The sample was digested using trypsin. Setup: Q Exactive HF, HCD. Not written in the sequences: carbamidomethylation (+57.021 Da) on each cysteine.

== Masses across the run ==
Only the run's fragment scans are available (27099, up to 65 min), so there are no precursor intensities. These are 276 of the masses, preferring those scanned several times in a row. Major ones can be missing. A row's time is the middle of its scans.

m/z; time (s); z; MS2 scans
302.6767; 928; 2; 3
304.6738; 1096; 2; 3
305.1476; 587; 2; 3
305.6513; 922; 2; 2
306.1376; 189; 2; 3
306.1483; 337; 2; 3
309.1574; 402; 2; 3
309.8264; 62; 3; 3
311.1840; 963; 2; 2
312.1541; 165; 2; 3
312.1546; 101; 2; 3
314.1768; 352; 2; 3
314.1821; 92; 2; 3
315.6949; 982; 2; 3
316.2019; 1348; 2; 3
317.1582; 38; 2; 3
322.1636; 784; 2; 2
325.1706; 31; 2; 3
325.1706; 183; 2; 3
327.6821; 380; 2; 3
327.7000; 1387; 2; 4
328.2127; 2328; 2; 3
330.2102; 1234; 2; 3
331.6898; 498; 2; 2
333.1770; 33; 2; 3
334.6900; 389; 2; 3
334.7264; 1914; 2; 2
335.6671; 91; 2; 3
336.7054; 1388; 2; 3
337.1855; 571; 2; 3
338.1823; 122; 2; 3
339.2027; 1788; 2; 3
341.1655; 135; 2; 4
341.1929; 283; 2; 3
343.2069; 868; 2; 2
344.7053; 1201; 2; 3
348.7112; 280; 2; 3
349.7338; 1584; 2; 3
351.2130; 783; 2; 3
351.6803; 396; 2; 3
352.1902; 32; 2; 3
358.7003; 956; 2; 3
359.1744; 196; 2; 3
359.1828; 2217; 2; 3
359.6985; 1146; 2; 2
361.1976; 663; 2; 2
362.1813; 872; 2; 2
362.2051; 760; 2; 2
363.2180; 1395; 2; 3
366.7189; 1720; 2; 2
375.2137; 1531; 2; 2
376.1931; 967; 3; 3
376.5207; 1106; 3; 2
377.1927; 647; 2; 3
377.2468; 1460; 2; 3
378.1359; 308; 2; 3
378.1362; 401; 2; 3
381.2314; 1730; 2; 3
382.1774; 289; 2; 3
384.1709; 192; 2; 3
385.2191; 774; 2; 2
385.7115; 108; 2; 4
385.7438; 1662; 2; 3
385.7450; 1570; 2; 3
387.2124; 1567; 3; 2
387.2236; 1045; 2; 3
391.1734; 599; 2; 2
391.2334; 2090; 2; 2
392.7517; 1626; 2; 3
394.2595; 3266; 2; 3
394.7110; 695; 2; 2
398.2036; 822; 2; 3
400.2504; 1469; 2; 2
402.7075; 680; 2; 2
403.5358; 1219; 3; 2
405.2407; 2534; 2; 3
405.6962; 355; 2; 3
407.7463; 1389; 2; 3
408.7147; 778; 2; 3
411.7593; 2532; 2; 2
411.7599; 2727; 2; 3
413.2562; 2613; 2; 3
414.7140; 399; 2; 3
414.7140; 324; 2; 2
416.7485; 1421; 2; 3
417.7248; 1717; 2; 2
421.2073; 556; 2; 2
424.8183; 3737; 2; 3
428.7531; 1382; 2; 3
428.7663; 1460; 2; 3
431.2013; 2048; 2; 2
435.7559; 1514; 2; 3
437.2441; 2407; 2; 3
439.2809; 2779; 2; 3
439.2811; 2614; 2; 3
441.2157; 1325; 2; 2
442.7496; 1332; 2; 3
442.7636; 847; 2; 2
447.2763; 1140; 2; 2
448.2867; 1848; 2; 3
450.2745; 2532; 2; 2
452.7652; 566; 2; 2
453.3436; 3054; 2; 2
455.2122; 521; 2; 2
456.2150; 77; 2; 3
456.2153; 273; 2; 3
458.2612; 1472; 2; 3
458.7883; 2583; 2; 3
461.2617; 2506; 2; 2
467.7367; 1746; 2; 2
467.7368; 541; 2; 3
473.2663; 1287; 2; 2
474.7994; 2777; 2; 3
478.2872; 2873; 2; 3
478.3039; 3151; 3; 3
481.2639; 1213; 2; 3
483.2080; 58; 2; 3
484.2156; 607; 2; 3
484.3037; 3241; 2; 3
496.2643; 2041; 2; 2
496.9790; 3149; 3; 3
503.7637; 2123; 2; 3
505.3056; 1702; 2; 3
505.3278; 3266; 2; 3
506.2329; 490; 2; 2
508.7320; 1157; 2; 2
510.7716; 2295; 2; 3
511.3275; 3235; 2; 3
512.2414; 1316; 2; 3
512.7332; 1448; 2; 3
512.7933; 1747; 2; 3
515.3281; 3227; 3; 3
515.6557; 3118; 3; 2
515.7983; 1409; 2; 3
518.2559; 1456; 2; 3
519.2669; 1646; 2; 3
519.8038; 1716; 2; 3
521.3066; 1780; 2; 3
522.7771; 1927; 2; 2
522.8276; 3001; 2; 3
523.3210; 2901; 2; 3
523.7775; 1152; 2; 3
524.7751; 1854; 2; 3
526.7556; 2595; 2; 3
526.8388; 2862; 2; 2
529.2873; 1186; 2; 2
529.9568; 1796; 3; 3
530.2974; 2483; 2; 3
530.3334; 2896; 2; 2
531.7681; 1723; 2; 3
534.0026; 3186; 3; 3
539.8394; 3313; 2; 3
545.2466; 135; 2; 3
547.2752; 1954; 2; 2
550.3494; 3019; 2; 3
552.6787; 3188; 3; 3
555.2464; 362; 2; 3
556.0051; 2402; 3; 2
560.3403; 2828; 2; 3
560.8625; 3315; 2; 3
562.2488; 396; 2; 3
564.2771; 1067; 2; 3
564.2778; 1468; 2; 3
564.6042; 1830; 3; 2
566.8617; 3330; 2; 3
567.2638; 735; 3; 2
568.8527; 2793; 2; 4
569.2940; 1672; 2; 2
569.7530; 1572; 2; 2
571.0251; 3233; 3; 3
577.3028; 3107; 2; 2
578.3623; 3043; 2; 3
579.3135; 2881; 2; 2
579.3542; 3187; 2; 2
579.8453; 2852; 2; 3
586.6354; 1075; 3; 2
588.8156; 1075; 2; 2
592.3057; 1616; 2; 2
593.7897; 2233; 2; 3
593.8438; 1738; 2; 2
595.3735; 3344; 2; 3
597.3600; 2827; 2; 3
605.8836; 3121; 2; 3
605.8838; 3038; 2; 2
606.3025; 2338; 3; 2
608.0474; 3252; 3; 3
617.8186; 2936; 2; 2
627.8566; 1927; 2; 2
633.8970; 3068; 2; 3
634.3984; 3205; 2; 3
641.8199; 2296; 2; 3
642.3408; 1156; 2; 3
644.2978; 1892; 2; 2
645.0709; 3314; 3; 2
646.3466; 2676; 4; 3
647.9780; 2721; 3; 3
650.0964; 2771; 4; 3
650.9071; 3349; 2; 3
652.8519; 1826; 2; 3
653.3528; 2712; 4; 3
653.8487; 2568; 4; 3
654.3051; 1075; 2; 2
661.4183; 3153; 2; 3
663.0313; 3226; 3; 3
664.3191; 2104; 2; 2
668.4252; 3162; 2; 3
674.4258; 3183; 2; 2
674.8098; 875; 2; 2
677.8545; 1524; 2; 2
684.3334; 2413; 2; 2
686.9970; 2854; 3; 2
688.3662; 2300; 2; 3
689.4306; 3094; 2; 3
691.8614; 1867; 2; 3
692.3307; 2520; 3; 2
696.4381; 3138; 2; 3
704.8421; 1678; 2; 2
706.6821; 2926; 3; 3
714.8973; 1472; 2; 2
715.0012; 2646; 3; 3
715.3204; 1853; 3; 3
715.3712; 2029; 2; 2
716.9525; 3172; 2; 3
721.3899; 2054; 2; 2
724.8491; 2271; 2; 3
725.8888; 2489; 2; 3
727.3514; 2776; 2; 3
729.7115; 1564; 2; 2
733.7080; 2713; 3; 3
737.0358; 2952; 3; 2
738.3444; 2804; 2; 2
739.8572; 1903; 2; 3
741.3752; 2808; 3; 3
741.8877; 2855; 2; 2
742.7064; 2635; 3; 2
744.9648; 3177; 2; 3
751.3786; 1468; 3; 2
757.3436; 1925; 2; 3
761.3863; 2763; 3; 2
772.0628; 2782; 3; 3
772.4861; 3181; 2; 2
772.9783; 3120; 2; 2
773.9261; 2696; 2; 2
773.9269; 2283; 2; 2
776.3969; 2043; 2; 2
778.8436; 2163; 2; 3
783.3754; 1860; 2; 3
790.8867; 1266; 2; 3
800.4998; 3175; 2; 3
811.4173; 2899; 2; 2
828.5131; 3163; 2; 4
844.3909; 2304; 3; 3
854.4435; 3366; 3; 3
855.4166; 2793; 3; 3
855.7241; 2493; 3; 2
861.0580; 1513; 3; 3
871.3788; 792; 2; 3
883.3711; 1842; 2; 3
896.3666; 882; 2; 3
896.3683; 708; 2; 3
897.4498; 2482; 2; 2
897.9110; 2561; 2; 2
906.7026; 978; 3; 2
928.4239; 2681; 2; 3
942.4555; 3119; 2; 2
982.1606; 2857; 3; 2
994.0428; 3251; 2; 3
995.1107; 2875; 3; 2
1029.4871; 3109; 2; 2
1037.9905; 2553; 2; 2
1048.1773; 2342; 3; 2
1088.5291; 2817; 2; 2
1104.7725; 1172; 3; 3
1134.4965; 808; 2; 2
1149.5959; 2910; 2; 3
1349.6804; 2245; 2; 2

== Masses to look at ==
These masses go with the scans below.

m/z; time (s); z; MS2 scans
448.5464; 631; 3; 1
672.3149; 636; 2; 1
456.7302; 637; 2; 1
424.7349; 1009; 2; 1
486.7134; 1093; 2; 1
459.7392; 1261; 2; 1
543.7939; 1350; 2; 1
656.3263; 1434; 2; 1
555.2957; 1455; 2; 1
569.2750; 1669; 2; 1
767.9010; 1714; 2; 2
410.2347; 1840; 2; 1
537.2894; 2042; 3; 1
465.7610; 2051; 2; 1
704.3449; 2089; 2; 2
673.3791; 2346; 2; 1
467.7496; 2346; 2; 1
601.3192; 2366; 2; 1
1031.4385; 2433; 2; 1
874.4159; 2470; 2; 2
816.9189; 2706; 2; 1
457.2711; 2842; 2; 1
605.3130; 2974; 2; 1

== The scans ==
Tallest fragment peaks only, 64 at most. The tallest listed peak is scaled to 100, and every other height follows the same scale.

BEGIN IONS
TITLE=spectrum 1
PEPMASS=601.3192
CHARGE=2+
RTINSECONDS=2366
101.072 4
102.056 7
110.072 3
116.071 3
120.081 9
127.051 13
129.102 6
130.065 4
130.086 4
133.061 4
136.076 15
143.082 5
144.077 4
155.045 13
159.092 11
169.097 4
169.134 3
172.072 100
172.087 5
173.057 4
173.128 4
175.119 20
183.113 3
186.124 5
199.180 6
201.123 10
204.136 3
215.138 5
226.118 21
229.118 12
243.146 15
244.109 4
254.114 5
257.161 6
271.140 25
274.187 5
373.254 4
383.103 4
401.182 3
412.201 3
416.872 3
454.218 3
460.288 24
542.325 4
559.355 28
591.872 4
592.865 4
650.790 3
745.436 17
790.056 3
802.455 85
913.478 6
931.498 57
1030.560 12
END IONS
What each peak is:
- y1+, 175.119
- y2+, 274.187
- y3+, 373.254
- y4+, 460.288
- y5+, 559.355
- y6+, 745.436
- y7+, 802.455
- y8+, 931.498
- y9+, 1030.560
- b2+, 172.072
- b3+, 271.140
- y2-NH3+, 257.161
- y5-NH3+, 542.325
- b2-NH3+, 155.045
- b3-NH3+, 254.114
- a2+, 144.077
- a3+, 243.146
- internal VE-CO, 201.123
- internal VE, 229.118
- internal GW, 244.109
- imm(E), 102.056
- imm(W), 159.092
Putative peptide: GNVEGWVSVVR (confidence 99%)

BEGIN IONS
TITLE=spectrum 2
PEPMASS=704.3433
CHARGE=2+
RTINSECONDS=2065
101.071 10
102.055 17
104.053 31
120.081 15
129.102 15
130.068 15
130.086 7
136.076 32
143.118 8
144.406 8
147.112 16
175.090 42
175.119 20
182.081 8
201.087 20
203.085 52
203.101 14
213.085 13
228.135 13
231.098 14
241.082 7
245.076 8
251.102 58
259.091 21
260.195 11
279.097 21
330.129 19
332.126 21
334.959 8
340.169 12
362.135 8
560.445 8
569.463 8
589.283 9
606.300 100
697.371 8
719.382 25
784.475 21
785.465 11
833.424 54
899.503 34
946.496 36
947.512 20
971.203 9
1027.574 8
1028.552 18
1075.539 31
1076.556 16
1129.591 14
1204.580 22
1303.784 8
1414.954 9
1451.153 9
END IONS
What each peak is:
- y1+, 175.119
- y5+, 606.300
- y6+, 719.382
- y7+, 833.424
- y8+, 946.496
- y9+, 1075.539
- y10+, 1204.580
- b2+, 203.085
- b3+, 332.126
- y5-NH3+, 589.283
- a2+, 175.090
- internal AE, 201.087
- internal LN, 228.135
- internal EE-CO, 231.098
- internal EE-H2O, 241.082
- internal EE, 259.091
- internal AEE, 330.129
- imm(E), 102.055
- imm(M), 104.053
- imm(Y), 136.076
Putative peptide: MAEELNLPNGYR selected as M+1 (confidence 99%)

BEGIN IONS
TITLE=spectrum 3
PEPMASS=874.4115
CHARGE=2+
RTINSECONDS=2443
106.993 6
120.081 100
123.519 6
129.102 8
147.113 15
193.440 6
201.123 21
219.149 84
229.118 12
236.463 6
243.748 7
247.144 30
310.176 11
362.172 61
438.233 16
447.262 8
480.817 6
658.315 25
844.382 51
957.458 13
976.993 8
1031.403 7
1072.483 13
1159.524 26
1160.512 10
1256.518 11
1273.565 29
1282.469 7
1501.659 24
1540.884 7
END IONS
What each peak is:
- y1+, 147.113
- y2+, 310.176
- y4+, 438.233
- y6+, 658.315
- y8+, 844.382
- y9+, 957.458
- y10+, 1072.483
- y11+, 1159.524
- y12+, 1273.565
- y14+, 1501.659
- b2+, 247.144
- b3+, 362.172
- y1-H2O+, 129.102
- a2+, 219.149
- internal DL-CO, 201.123
- internal DL, 229.118
- imm(F), 120.081
Putative peptide: FVDLNSDIGEGYGAYK (confidence 99%)

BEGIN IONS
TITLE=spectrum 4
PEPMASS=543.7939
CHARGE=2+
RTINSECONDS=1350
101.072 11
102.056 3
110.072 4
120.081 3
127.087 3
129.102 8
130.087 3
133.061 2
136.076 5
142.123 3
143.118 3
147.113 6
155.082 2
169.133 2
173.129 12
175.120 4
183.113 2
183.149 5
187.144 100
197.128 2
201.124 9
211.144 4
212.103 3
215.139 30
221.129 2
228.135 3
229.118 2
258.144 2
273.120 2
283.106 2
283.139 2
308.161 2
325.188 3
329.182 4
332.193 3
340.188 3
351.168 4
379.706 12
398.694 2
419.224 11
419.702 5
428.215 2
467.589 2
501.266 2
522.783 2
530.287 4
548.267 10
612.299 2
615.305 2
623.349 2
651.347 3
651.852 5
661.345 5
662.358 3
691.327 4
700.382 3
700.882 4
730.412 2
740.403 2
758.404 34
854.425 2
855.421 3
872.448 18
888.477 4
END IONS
What each peak is:
- y1+, 147.113
- y3+, 332.193
- y4+, 419.224
- y5+, 548.267
- y6+, 661.345
- y7+, 758.404
- y7++, 379.706
- y8+, 872.448
- b2+, 215.139
- b3+, 329.182
- y1-H2O+, 129.102
- y1-NH3+, 130.087
- y2-NH3+, 258.144
- y8-NH3+, 855.421
- y8-NH3++, 428.215
- b2-H2O+, 197.128
- a2+, 187.144
- internal PL-CO, 183.149
- internal PL, 211.144
- internal NP, 212.103
- internal LN, 228.135
- internal SGQ, 273.120
- internal LNP, 325.188
- internal PLE, 340.188
- internal PLESGQ, 612.299
- imm(Q), 101.072
- imm(E), 102.056
Putative peptide: TLNPLESGQK (confidence 99%)

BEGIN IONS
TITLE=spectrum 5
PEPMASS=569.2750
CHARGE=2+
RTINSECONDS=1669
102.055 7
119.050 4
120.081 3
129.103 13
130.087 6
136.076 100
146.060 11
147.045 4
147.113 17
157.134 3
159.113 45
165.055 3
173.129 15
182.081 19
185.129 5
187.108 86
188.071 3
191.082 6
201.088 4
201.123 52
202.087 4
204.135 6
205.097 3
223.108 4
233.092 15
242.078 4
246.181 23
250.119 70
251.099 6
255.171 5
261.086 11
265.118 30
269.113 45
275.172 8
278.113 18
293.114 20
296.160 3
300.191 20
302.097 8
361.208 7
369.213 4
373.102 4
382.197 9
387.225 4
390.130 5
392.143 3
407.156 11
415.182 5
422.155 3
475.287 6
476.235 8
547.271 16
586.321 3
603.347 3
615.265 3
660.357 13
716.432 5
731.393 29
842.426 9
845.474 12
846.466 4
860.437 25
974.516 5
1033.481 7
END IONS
What each peak is:
- y1+, 147.113
- y2+, 246.181
- y3+, 361.208
- y4+, 476.235
- y5+, 547.271
- y6+, 660.357
- y7+, 731.393
- y8+, 860.437
- b2+, 278.113
- b3+, 407.156
- y1-H2O+, 129.103
- y1-NH3+, 130.087
- y8-H2O+, 842.426
- b2-NH3+, 261.086
- b3-NH3+, 390.130
- a2+, 250.119
- internal AL-CO, 157.134
- internal AL, 185.129
- internal EA, 201.088
- internal YE-CO, 265.118
- internal YE, 293.114
- internal ADD, 302.097
- internal LADD, 415.182
- imm(E), 102.055
- imm(Y), 136.076
Putative peptide: NYEALADDVK (confidence 99%)

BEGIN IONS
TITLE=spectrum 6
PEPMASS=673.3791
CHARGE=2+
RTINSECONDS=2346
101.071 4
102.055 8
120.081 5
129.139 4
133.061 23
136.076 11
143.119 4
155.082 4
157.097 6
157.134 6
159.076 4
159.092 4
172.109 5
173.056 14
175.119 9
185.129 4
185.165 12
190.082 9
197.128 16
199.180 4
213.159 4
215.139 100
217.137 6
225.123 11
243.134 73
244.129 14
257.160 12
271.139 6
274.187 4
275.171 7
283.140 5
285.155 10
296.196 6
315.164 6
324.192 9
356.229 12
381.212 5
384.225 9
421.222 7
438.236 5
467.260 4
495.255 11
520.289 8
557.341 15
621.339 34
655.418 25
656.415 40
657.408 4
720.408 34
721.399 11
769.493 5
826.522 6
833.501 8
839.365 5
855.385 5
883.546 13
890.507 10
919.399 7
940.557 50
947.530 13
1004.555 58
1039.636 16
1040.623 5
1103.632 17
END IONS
What each peak is:
- y1+, 175.119
- y2+, 274.187
- y3+, 421.222
- y4+, 520.289
- y5+, 621.339
- y6+, 720.408
- y8+, 890.507
- y9+, 947.530
- y10+, 1004.555
- y11+, 1103.632
- b2+, 243.134
- y2-NH3+, 257.160
- y5-CH4SO+, 557.341
- y7-CH4SO+, 769.493
- y10-CH4SO+, 940.557
- b2-H2O+, 225.123
- b3-H2O+, 324.192
- b4-H2O+, 381.212
- b5-H2O+, 438.236
- b6-H2O+, 495.255
- a1+, 102.055
- a2+, 215.139
- internal VG, 157.097
- internal LV-CO, 185.165
- internal LV, 213.159
- internal VGGG, 271.139
- internal GGGL, 285.155
Putative peptide: ELVGGGLVTVM(+15.99)VR (confidence 99%)

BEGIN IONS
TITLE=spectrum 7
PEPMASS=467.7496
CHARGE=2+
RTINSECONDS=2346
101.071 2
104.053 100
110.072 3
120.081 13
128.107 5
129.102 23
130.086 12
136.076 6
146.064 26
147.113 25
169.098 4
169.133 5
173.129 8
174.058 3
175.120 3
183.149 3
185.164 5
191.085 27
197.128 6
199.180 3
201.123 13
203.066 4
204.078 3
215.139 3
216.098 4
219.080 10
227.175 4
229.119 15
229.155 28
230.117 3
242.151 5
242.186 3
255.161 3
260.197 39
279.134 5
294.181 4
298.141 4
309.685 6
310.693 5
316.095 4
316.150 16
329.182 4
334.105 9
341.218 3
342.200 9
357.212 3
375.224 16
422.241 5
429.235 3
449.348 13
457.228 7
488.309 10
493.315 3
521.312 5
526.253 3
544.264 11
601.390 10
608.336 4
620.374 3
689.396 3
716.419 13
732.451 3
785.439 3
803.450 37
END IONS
What each peak is:
- y1+, 147.113
- y2+, 260.197
- y3+, 375.224
- y4+, 488.309
- y5+, 601.390
- y6+, 716.419
- y7+, 803.450
- b2+, 219.080
- b3+, 334.105
- y1-H2O+, 129.102
- y1-NH3+, 130.086
- y2-H2O+, 242.186
- y3-H2O+, 357.212
- y7-H2O+, 785.439
- b3-H2O+, 316.095
- a2+, 191.085
- internal LL-CO, 199.180
- internal DL-CO, 201.123
- internal SD, 203.066
- internal LL, 227.175
- internal DL, 229.119
- internal SDL-H2O, 298.141
- internal SDL, 316.150
- internal DLL, 342.200
- internal SDLL, 429.235
- internal DLLD, 457.228
- imm(M), 104.053
Putative peptide: MSDLLDLK (confidence 99%)

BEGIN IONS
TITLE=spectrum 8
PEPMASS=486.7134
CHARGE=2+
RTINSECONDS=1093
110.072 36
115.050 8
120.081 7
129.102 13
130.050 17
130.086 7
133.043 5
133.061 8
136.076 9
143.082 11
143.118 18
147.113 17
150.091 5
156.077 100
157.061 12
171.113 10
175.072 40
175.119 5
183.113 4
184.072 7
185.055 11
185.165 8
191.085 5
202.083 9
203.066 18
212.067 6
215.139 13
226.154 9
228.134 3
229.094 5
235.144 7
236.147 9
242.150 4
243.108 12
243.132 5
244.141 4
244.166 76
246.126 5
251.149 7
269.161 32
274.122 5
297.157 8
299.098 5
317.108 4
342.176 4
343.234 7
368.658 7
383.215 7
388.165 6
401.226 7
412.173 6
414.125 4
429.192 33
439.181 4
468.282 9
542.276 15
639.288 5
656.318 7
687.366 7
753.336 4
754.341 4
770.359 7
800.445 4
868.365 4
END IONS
What each peak is:
- y1+, 156.077
- y2+, 269.161
- y3+, 429.192
- y4+, 542.276
- y5+, 656.318
- y6+, 770.359
- b2+, 203.066
- b3+, 317.108
- y2-H2O+, 251.149
- y5-NH3+, 639.288
- y6-NH3+, 753.336
- b2-H2O+, 185.055
- b3-H2O+, 299.098
- b4-NH3+, 414.125
- a2+, 175.072
- internal SN-H2O, 184.072
- internal SN, 202.083
- internal NL, 228.134
- internal NN, 229.094
- internal LC-CO, 246.126
- internal LC, 274.122
- internal NNL, 342.176
- internal NLC, 388.165
- imm(H), 110.072
- imm(C(cam)), 133.043
Putative peptide: DSNNLCLH (confidence 99%)

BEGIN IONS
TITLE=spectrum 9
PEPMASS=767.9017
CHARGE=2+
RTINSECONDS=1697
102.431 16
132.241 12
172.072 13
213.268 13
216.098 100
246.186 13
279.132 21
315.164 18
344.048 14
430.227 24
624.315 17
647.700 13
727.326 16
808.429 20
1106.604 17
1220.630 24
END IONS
What each peak is:
- y5+, 430.227
- y7+, 624.315
- y9+, 808.429
- y13+, 1106.604
- y14+, 1220.630
- b2+, 216.098
- b3+, 315.164
- internal NG, 172.072
Putative peptide: TNVNGGAIALGHPVGAS (confidence 90%)

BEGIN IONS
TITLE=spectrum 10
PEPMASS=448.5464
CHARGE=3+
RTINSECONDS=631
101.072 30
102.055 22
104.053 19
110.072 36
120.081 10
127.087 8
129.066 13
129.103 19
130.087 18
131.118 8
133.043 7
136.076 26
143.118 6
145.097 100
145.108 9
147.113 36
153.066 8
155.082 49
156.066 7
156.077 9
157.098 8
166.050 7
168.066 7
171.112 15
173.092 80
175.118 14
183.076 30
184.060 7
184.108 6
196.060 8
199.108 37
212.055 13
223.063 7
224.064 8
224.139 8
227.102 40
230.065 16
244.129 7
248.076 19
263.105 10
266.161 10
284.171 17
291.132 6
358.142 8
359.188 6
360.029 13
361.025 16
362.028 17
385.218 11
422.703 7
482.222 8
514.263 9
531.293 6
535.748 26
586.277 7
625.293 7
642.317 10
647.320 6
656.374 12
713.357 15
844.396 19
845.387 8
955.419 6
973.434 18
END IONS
What each peak is:
- y1+, 147.113
- y2+, 284.171
- y3+, 385.218
- y4+, 514.263
- y5+, 642.317
- y6+, 713.357
- y7+, 844.396
- y7++, 422.703
- y8+, 973.434
- y9++, 535.748
- y10++, 586.277
- b2+, 173.092
- y1-H2O+, 129.103
- y1-NH3+, 130.087
- y2-H2O+, 266.161
- y3-H2O++, 184.108
- y5-NH3+, 625.293
- y8-H2O+, 955.419
- b2-H2O+, 155.082
- b5-H2O+, 482.222
- a2+, 145.097
- internal TP-CO, 171.112
- internal TP, 199.108
- internal PE, 227.102
- internal PEM, 358.142
- imm(Q), 101.072
- imm(E), 102.055
- imm(M), 104.053
- imm(H), 110.072
Putative peptide: TATPEMAQETHK (confidence 99%)

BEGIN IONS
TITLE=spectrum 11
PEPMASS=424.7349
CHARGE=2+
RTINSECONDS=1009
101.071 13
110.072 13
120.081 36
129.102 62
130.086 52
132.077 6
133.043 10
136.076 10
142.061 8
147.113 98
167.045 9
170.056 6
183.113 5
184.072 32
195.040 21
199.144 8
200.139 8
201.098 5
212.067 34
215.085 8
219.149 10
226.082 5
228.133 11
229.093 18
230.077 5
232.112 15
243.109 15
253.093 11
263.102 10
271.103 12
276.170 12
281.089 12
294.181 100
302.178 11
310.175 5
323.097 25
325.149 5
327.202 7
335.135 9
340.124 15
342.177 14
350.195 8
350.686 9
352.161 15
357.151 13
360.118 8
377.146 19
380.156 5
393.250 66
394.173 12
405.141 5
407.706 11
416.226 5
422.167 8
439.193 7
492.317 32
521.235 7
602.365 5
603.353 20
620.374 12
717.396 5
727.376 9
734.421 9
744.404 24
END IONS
What each peak is:
- y1+, 147.113
- y2+, 294.181
- y3+, 393.250
- y4+, 492.317
- y5+, 620.374
- y6+, 734.421
- b2+, 229.093
- b3+, 357.151
- y1-H2O+, 129.102
- y1-NH3+, 130.086
- y2-H2O+, 276.170
- y5-NH3+, 603.353
- y5-NH3++, 302.178
- y6-NH3+, 717.396
- b2-NH3+, 212.067
- b3-NH3+, 340.124
- b4-NH3+, 439.193
- a2+, 201.098
- prec-NH3++, 416.226
- internal VV, 199.144
- internal QV-CO, 200.139
- internal QV, 228.133
- internal NQ, 243.109
- internal QVV, 327.202
- internal NQV, 342.177
- imm(Q), 101.071
- imm(F), 120.081
Putative peptide: NNQVVFK (confidence 99%)

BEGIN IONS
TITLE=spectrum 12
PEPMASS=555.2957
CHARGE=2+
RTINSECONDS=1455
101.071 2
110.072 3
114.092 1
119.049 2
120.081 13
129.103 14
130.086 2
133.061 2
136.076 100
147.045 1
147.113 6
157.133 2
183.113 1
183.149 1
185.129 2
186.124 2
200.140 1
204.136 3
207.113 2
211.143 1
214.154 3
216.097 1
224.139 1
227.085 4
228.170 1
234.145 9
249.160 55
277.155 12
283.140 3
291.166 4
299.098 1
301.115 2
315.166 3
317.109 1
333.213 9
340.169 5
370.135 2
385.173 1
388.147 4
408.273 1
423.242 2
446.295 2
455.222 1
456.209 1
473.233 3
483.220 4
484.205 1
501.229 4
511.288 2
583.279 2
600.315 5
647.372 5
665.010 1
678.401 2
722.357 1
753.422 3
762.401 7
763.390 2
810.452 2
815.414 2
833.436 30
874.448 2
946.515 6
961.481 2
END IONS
What each peak is:
- y1+, 147.113
- y2+, 234.145
- y3+, 333.213
- y4+, 446.295
- y6+, 647.372
- y7+, 762.401
- y8+, 833.436
- y9+, 946.515
- b2+, 277.155
- y1-H2O+, 129.103
- y1-NH3+, 130.086
- a2+, 249.160
- internal LA-CO, 157.133
- internal LA, 185.129
- internal DNS-H2O, 299.098
- internal ADN, 301.115
- internal NSL, 315.166
- internal DNS, 317.109
- internal ADNS, 388.147
- imm(Y), 136.076
Putative peptide: YLADNSLVSK (confidence 99%)

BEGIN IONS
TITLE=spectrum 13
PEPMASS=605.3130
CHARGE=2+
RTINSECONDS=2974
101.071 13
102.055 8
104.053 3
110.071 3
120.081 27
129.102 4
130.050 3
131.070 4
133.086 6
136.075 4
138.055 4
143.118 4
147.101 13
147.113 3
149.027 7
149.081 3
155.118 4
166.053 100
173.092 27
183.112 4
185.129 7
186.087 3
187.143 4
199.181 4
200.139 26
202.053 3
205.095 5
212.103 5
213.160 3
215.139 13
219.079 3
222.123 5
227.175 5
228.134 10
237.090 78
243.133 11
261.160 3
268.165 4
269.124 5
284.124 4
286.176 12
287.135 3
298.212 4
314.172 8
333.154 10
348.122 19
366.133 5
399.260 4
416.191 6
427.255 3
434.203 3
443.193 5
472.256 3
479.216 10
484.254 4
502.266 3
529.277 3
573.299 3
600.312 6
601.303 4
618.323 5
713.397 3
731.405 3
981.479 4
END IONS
What each peak is:
- y1+, 166.053
- y2+, 237.090
- y3+, 366.133
- y4+, 479.216
- b2+, 205.095
- b3+, 333.154
- b4+, 434.203
- b6+, 618.323
- b7+, 731.405
- y2-CH4SO+, 173.092
- y2-H2O+, 219.079
- y3-H2O+, 348.122
- b4-H2O+, 416.191
- b5-H2O+, 529.277
- b6-H2O+, 600.312
- b6-NH3+, 601.303
- b7-H2O+, 713.397
- internal LA, 185.129
- internal GQ, 186.087
- internal TL-CO, 187.143
- internal IL-CO, 199.181
- internal TL, 215.139
- internal IL, 227.175
- internal LE, 243.133
- internal TLA-H2O, 268.165
- internal GQT-H2O, 269.124
- internal TLA, 286.176
- internal GQT, 287.135
- internal LAI, 298.212
- internal LEA, 314.172
- internal TLAI, 399.260
- internal AILE, 427.255
- imm(Q), 101.071
- imm(E), 102.055
- imm(M), 104.053
- imm(F), 120.081
Putative peptide: FGQTLAILEAM(+15.99) (confidence 99%)

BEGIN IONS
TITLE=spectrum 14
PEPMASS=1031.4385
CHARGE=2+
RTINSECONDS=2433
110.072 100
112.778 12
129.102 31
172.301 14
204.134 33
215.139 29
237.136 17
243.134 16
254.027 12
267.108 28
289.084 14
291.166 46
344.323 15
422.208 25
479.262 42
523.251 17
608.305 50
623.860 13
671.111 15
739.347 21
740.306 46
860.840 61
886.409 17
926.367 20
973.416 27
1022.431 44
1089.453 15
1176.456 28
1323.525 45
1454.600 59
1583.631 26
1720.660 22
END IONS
What each peak is:
- y2+, 204.134
- y3+, 291.166
- y4+, 422.208
- y5+, 523.251
- y7+, 740.306
- y9+, 926.367
- y10+, 1089.453
- y11+, 1176.456
- y12+, 1323.525
- y13+, 1454.600
- y14+, 1583.631
- y15+, 1720.660
- y15++, 860.840
- b2+, 243.134
- b4+, 479.262
- b5+, 608.305
- b6+, 739.347
- b7+, 886.409
- y1-H2O+, 129.102
- a2+, 215.139
- prec-H2O++, 1022.431
- internal VH, 237.136
- internal HE, 267.108
- imm(H), 110.072
Putative peptide: EIVHEMFSYADGCTMSGK (confidence 99%)

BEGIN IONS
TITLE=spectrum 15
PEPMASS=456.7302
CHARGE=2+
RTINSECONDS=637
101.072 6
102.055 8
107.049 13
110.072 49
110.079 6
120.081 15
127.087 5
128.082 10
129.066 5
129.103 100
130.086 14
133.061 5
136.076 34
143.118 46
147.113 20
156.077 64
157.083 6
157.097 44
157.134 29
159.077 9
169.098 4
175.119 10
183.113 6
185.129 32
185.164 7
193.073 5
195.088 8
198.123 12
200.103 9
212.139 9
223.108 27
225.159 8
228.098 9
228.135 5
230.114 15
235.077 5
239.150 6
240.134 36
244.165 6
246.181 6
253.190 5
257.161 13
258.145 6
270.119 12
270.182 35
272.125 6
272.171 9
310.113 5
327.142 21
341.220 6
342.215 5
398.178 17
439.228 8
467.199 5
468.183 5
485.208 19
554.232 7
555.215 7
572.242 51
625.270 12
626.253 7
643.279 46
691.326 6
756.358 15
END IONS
What each peak is:
- y1+, 156.077
- y2+, 270.119
- y3+, 327.142
- y4+, 398.178
- y5+, 485.208
- y6+, 572.242
- y7+, 643.279
- y8+, 756.358
- b2+, 157.097
- b3+, 270.182
- b4+, 341.220
- y3-NH3+, 310.113
- y5-H2O+, 467.199
- y5-NH3+, 468.183
- y6-H2O+, 554.232
- y6-NH3+, 555.215
- y7-H2O+, 625.270
- y7-NH3+, 626.253
- a2+, 129.103
- internal AG-CO, 101.072
- internal AG, 129.066
- internal IA-CO, 157.134
- internal AS, 159.077
- internal IA, 185.129
- imm(H), 110.072
Putative peptide: GVIASSAGNH (confidence 99%)

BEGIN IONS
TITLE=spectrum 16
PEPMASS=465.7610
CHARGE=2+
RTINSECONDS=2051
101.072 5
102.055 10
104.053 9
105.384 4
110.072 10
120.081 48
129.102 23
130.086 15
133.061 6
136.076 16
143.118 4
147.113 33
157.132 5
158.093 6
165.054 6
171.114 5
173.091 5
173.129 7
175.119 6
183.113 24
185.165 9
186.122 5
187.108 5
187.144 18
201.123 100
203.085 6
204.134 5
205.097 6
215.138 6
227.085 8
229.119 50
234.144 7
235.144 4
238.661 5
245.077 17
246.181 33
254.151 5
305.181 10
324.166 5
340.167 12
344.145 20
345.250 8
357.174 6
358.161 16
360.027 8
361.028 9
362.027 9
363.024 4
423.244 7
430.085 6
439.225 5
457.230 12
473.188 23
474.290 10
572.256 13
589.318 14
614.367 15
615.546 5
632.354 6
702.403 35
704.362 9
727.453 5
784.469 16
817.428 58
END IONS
What each peak is:
- y1+, 147.113
- y2+, 246.181
- y3+, 345.250
- y4+, 474.290
- y5+, 589.318
- y6+, 702.403
- y7+, 817.428
- b2+, 229.119
- b4+, 457.230
- y1-H2O+, 129.102
- y1-NH3+, 130.086
- a2+, 201.123
- internal DE, 245.077
- internal DLD, 344.145
- internal LDE, 358.161
- internal DLDE, 473.188
- imm(E), 102.055
Putative peptide: IDLDEVVK (confidence 95%)

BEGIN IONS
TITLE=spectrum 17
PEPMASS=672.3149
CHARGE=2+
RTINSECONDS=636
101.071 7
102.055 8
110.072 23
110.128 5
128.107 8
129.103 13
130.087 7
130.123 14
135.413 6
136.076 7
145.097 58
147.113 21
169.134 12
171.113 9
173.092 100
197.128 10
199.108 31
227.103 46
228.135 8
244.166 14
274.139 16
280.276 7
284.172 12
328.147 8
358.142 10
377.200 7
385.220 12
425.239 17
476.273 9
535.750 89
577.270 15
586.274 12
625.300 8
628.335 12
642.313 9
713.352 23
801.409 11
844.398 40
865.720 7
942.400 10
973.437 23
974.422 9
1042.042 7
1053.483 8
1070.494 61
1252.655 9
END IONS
The same neutral mass as scan 10, in a different charge state and at about the same time. The peaks in common include scan 10's y2+, y3+, y5+, y6+, y7+, y8+, y9++ and y10++.
What each peak is:
- y1+, 147.113
- y2+, 284.172
- y3+, 385.220
- y5+, 642.313
- y6+, 713.352
- y7+, 844.398
- y8+, 973.437
- y9+, 1070.494
- y9++, 535.750
- y10++, 586.274
- b2+, 173.092
- b3+, 274.139
- y1-H2O+, 129.103
- y1-NH3+, 130.087
- y5-NH3+, 625.300
- y10-H2O++, 577.270
- a2+, 145.097
- internal TP-CO, 171.113
- internal TP, 199.108
- internal PE, 227.103
- internal TPE, 328.147
- internal PEM, 358.142
- imm(Q), 101.071
- imm(E), 102.055
- imm(H), 110.072
Putative peptide: TATPEMAQETHK (confidence 99%)

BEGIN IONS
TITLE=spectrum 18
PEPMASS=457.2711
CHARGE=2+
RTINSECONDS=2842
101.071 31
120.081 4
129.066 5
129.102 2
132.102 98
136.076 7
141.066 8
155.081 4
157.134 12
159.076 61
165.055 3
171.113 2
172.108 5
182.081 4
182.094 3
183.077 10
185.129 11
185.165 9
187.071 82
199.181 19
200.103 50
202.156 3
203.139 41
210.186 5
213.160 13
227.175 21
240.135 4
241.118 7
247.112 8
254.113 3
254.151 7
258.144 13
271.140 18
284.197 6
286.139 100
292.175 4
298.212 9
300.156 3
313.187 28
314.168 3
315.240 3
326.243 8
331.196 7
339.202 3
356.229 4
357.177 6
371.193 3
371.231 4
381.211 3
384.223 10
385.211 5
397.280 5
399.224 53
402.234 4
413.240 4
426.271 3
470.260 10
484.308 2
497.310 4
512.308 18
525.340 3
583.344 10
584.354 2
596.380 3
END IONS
What each peak is:
- y1+, 132.102
- y2+, 203.139
- y3+, 331.196
- y4+, 402.234
- b2+, 187.071
- b3+, 286.139
- b4+, 399.224
- b5+, 512.308
- b6+, 583.344
- y2-H2O+, 185.129
- y3-H2O+, 313.187
- y3-NH3+, 314.168
- y4-H2O+, 384.223
- y4-NH3+, 385.211
- b4-H2O+, 381.211
- a2+, 159.076
- a3+, 258.144
- a4+, 371.231
- internal AV, 171.113
- internal AQ-CO, 172.108
- internal VI-CO, 185.165
- internal II-CO, 199.181
- internal AQ, 200.103
- internal VI, 213.160
- internal II, 227.175
- internal AQA, 271.140
- internal AVI, 284.197
- internal IIA, 298.212
- internal VII, 326.243
- internal AVII, 397.280
- internal IIAQ, 426.271
- imm(Q), 101.071
Putative peptide: DAVIIAQAL (confidence 99%)

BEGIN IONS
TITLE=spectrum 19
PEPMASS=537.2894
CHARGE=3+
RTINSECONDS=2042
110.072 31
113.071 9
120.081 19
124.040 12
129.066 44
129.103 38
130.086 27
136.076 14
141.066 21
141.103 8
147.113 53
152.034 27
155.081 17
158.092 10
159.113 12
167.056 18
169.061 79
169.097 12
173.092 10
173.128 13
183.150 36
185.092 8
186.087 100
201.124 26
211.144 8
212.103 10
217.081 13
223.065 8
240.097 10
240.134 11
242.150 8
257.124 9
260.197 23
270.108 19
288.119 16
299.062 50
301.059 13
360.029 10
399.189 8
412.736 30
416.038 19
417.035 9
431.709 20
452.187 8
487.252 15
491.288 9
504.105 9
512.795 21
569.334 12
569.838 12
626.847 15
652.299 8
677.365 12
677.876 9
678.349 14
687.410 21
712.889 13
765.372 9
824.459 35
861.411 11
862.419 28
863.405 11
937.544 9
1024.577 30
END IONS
What each peak is:
- y1+, 147.113
- y2+, 260.197
- y6+, 687.410
- y7+, 824.459
- y7++, 412.736
- y8+, 937.544
- y9+, 1024.577
- y9++, 512.795
- y10++, 569.334
- y11++, 626.847
- y12++, 677.365
- y13++, 712.889
- b2+, 186.087
- b3+, 257.124
- y1-H2O+, 129.103
- y1-NH3+, 130.086
- b2-NH3+, 169.061
- b3-NH3+, 240.097
- a2+, 158.092
- internal AT-H2O, 155.081
- internal AT, 173.092
- internal IS-CO, 173.128
- internal IS, 201.124
- internal TD, 217.081
- internal ATD-H2O, 270.108
- internal ATD, 288.119
- internal HANE, 452.187
- imm(H), 110.072
- y10++ isotope, 569.838
Putative peptide: GQATDISIHANELLK (confidence 99%)

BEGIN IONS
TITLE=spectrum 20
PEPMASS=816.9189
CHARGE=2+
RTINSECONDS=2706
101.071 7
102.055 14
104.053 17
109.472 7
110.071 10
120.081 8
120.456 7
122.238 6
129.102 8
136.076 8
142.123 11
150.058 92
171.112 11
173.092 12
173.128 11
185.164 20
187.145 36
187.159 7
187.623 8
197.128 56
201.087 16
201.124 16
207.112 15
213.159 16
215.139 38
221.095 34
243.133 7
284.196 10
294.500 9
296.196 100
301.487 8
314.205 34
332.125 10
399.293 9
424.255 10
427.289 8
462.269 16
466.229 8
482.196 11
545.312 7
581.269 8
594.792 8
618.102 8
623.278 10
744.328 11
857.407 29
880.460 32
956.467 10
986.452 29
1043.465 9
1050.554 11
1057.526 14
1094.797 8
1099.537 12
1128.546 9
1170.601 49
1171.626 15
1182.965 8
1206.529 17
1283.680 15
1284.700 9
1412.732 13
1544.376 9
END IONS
What each peak is:
- y1+, 150.058
- y2+, 221.095
- y9+, 1043.465
- y10+, 1206.529
- b2+, 215.139
- b3+, 314.205
- b4+, 427.289
- b10+, 1170.601
- b11+, 1283.680
- b12+, 1412.732
- y3-H2O+, 332.125
- b2-H2O+, 197.128
- b3-H2O+, 296.196
- a2+, 187.145
- a4+, 399.293
- internal EA-CO, 173.092
- internal TV-CO, 173.128
- internal VI-CO, 185.164
- internal EA, 201.087
- internal TV, 201.124
- internal VI, 213.159
- internal IE, 243.133
- internal THDQ, 482.196
- imm(Q), 101.071
- imm(E), 102.055
- imm(M), 104.053
- imm(H), 110.071
- imm(Y), 136.076
Putative peptide: ITVIYVTHDQIEAM (confidence 99%)

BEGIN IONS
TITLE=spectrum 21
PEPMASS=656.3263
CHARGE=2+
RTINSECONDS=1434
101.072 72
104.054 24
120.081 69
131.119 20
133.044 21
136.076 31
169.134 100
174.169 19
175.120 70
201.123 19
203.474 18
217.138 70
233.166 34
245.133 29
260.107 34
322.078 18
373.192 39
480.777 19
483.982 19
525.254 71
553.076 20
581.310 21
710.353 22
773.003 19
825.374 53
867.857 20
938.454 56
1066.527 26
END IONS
What each peak is:
- y1+, 175.120
- y4+, 581.310
- y5+, 710.353
- y6+, 825.374
- y7+, 938.454
- y8+, 1066.527
- b2+, 245.133
- b3+, 373.192
- y8-NH3++, 525.254
- a2+, 217.138
- internal MQ, 260.107
- imm(Q), 101.072
- imm(M), 104.054
- imm(Y), 136.076
Putative peptide: LMQIDEYKDR selected as M+1 (confidence 99%)

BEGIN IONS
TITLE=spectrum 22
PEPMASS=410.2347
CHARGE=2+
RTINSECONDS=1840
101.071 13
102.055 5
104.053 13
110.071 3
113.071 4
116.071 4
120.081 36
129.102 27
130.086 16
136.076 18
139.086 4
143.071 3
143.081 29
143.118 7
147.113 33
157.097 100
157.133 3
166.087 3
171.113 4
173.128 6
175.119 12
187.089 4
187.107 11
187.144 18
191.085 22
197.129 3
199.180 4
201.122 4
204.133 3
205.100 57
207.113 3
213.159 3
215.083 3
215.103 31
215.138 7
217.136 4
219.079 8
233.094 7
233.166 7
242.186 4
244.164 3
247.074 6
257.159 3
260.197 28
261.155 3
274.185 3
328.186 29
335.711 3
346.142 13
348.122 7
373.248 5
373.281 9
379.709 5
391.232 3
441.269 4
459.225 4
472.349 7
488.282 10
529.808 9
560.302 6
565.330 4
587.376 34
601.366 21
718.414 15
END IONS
What each peak is:
- y1+, 147.113
- y2+, 260.197
- y3+, 373.281
- y4+, 472.349
- y5+, 587.376
- y6+, 718.414
- b2+, 233.094
- b3+, 348.122
- y1-H2O+, 129.102
- y1-NH3+, 130.086
- y2-H2O+, 242.186
- b2-H2O+, 215.083
- a2+, 205.100
- internal DVL, 328.186
- internal MDV, 346.142
- internal DVLL, 441.269
- internal MDVL, 459.225
- imm(M), 104.053
Putative peptide: TMDVLLK (confidence 99%)

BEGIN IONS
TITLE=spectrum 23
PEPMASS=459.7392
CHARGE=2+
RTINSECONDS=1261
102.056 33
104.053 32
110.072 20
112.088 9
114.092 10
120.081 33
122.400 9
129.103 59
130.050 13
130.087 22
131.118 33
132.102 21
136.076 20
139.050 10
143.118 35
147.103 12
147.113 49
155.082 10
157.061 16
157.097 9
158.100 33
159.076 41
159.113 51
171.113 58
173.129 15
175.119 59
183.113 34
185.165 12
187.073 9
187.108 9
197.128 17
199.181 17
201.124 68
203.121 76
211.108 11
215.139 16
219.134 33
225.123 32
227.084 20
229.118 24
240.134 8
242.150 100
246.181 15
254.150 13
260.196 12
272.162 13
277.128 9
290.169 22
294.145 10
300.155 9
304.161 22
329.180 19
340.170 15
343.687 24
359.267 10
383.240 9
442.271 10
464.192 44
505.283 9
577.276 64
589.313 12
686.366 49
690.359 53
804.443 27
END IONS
What each peak is:
- y1+, 175.119
- y2+, 304.161
- y3+, 464.192
- y4+, 577.276
- y5+, 690.359
- b2+, 229.118
- b2-H2O+, 211.108
- a1+, 102.056
- a2+, 201.124
- imm(R-NH3), 112.088
Putative peptide: EVILCER (confidence 95%)

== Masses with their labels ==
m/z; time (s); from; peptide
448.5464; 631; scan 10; TATPEMAQETHK
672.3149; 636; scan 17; TATPEMAQETHK
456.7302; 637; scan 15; GVIASSAGNH
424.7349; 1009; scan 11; NNQVVFK
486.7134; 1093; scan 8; DSNNLCLH
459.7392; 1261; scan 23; EVILCER
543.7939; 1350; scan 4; TLNPLESGQK
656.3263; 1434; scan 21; LMQIDEYKDR selected as M+1
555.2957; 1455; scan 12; YLADNSLVSK
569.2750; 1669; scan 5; NYEALADDVK
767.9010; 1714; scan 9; TNVNGGAIALGHPVGAS
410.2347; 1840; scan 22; TMDVLLK
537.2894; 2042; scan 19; GQATDISIHANELLK
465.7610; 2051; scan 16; IDLDEVVK
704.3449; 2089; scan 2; MAEELNLPNGYR selected as M+1
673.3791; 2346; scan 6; ELVGGGLVTVM(+15.99)VR
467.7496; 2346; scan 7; MSDLLDLK
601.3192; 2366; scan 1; GNVEGWVSVVR
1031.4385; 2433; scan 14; EIVHEMFSYADGCTMSGK
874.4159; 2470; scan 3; FVDLNSDIGEGYGAYK
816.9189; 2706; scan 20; ITVIYVTHDQIEAM
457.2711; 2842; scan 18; DAVIIAQAL
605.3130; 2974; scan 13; FGQTLAILEAM(+15.99)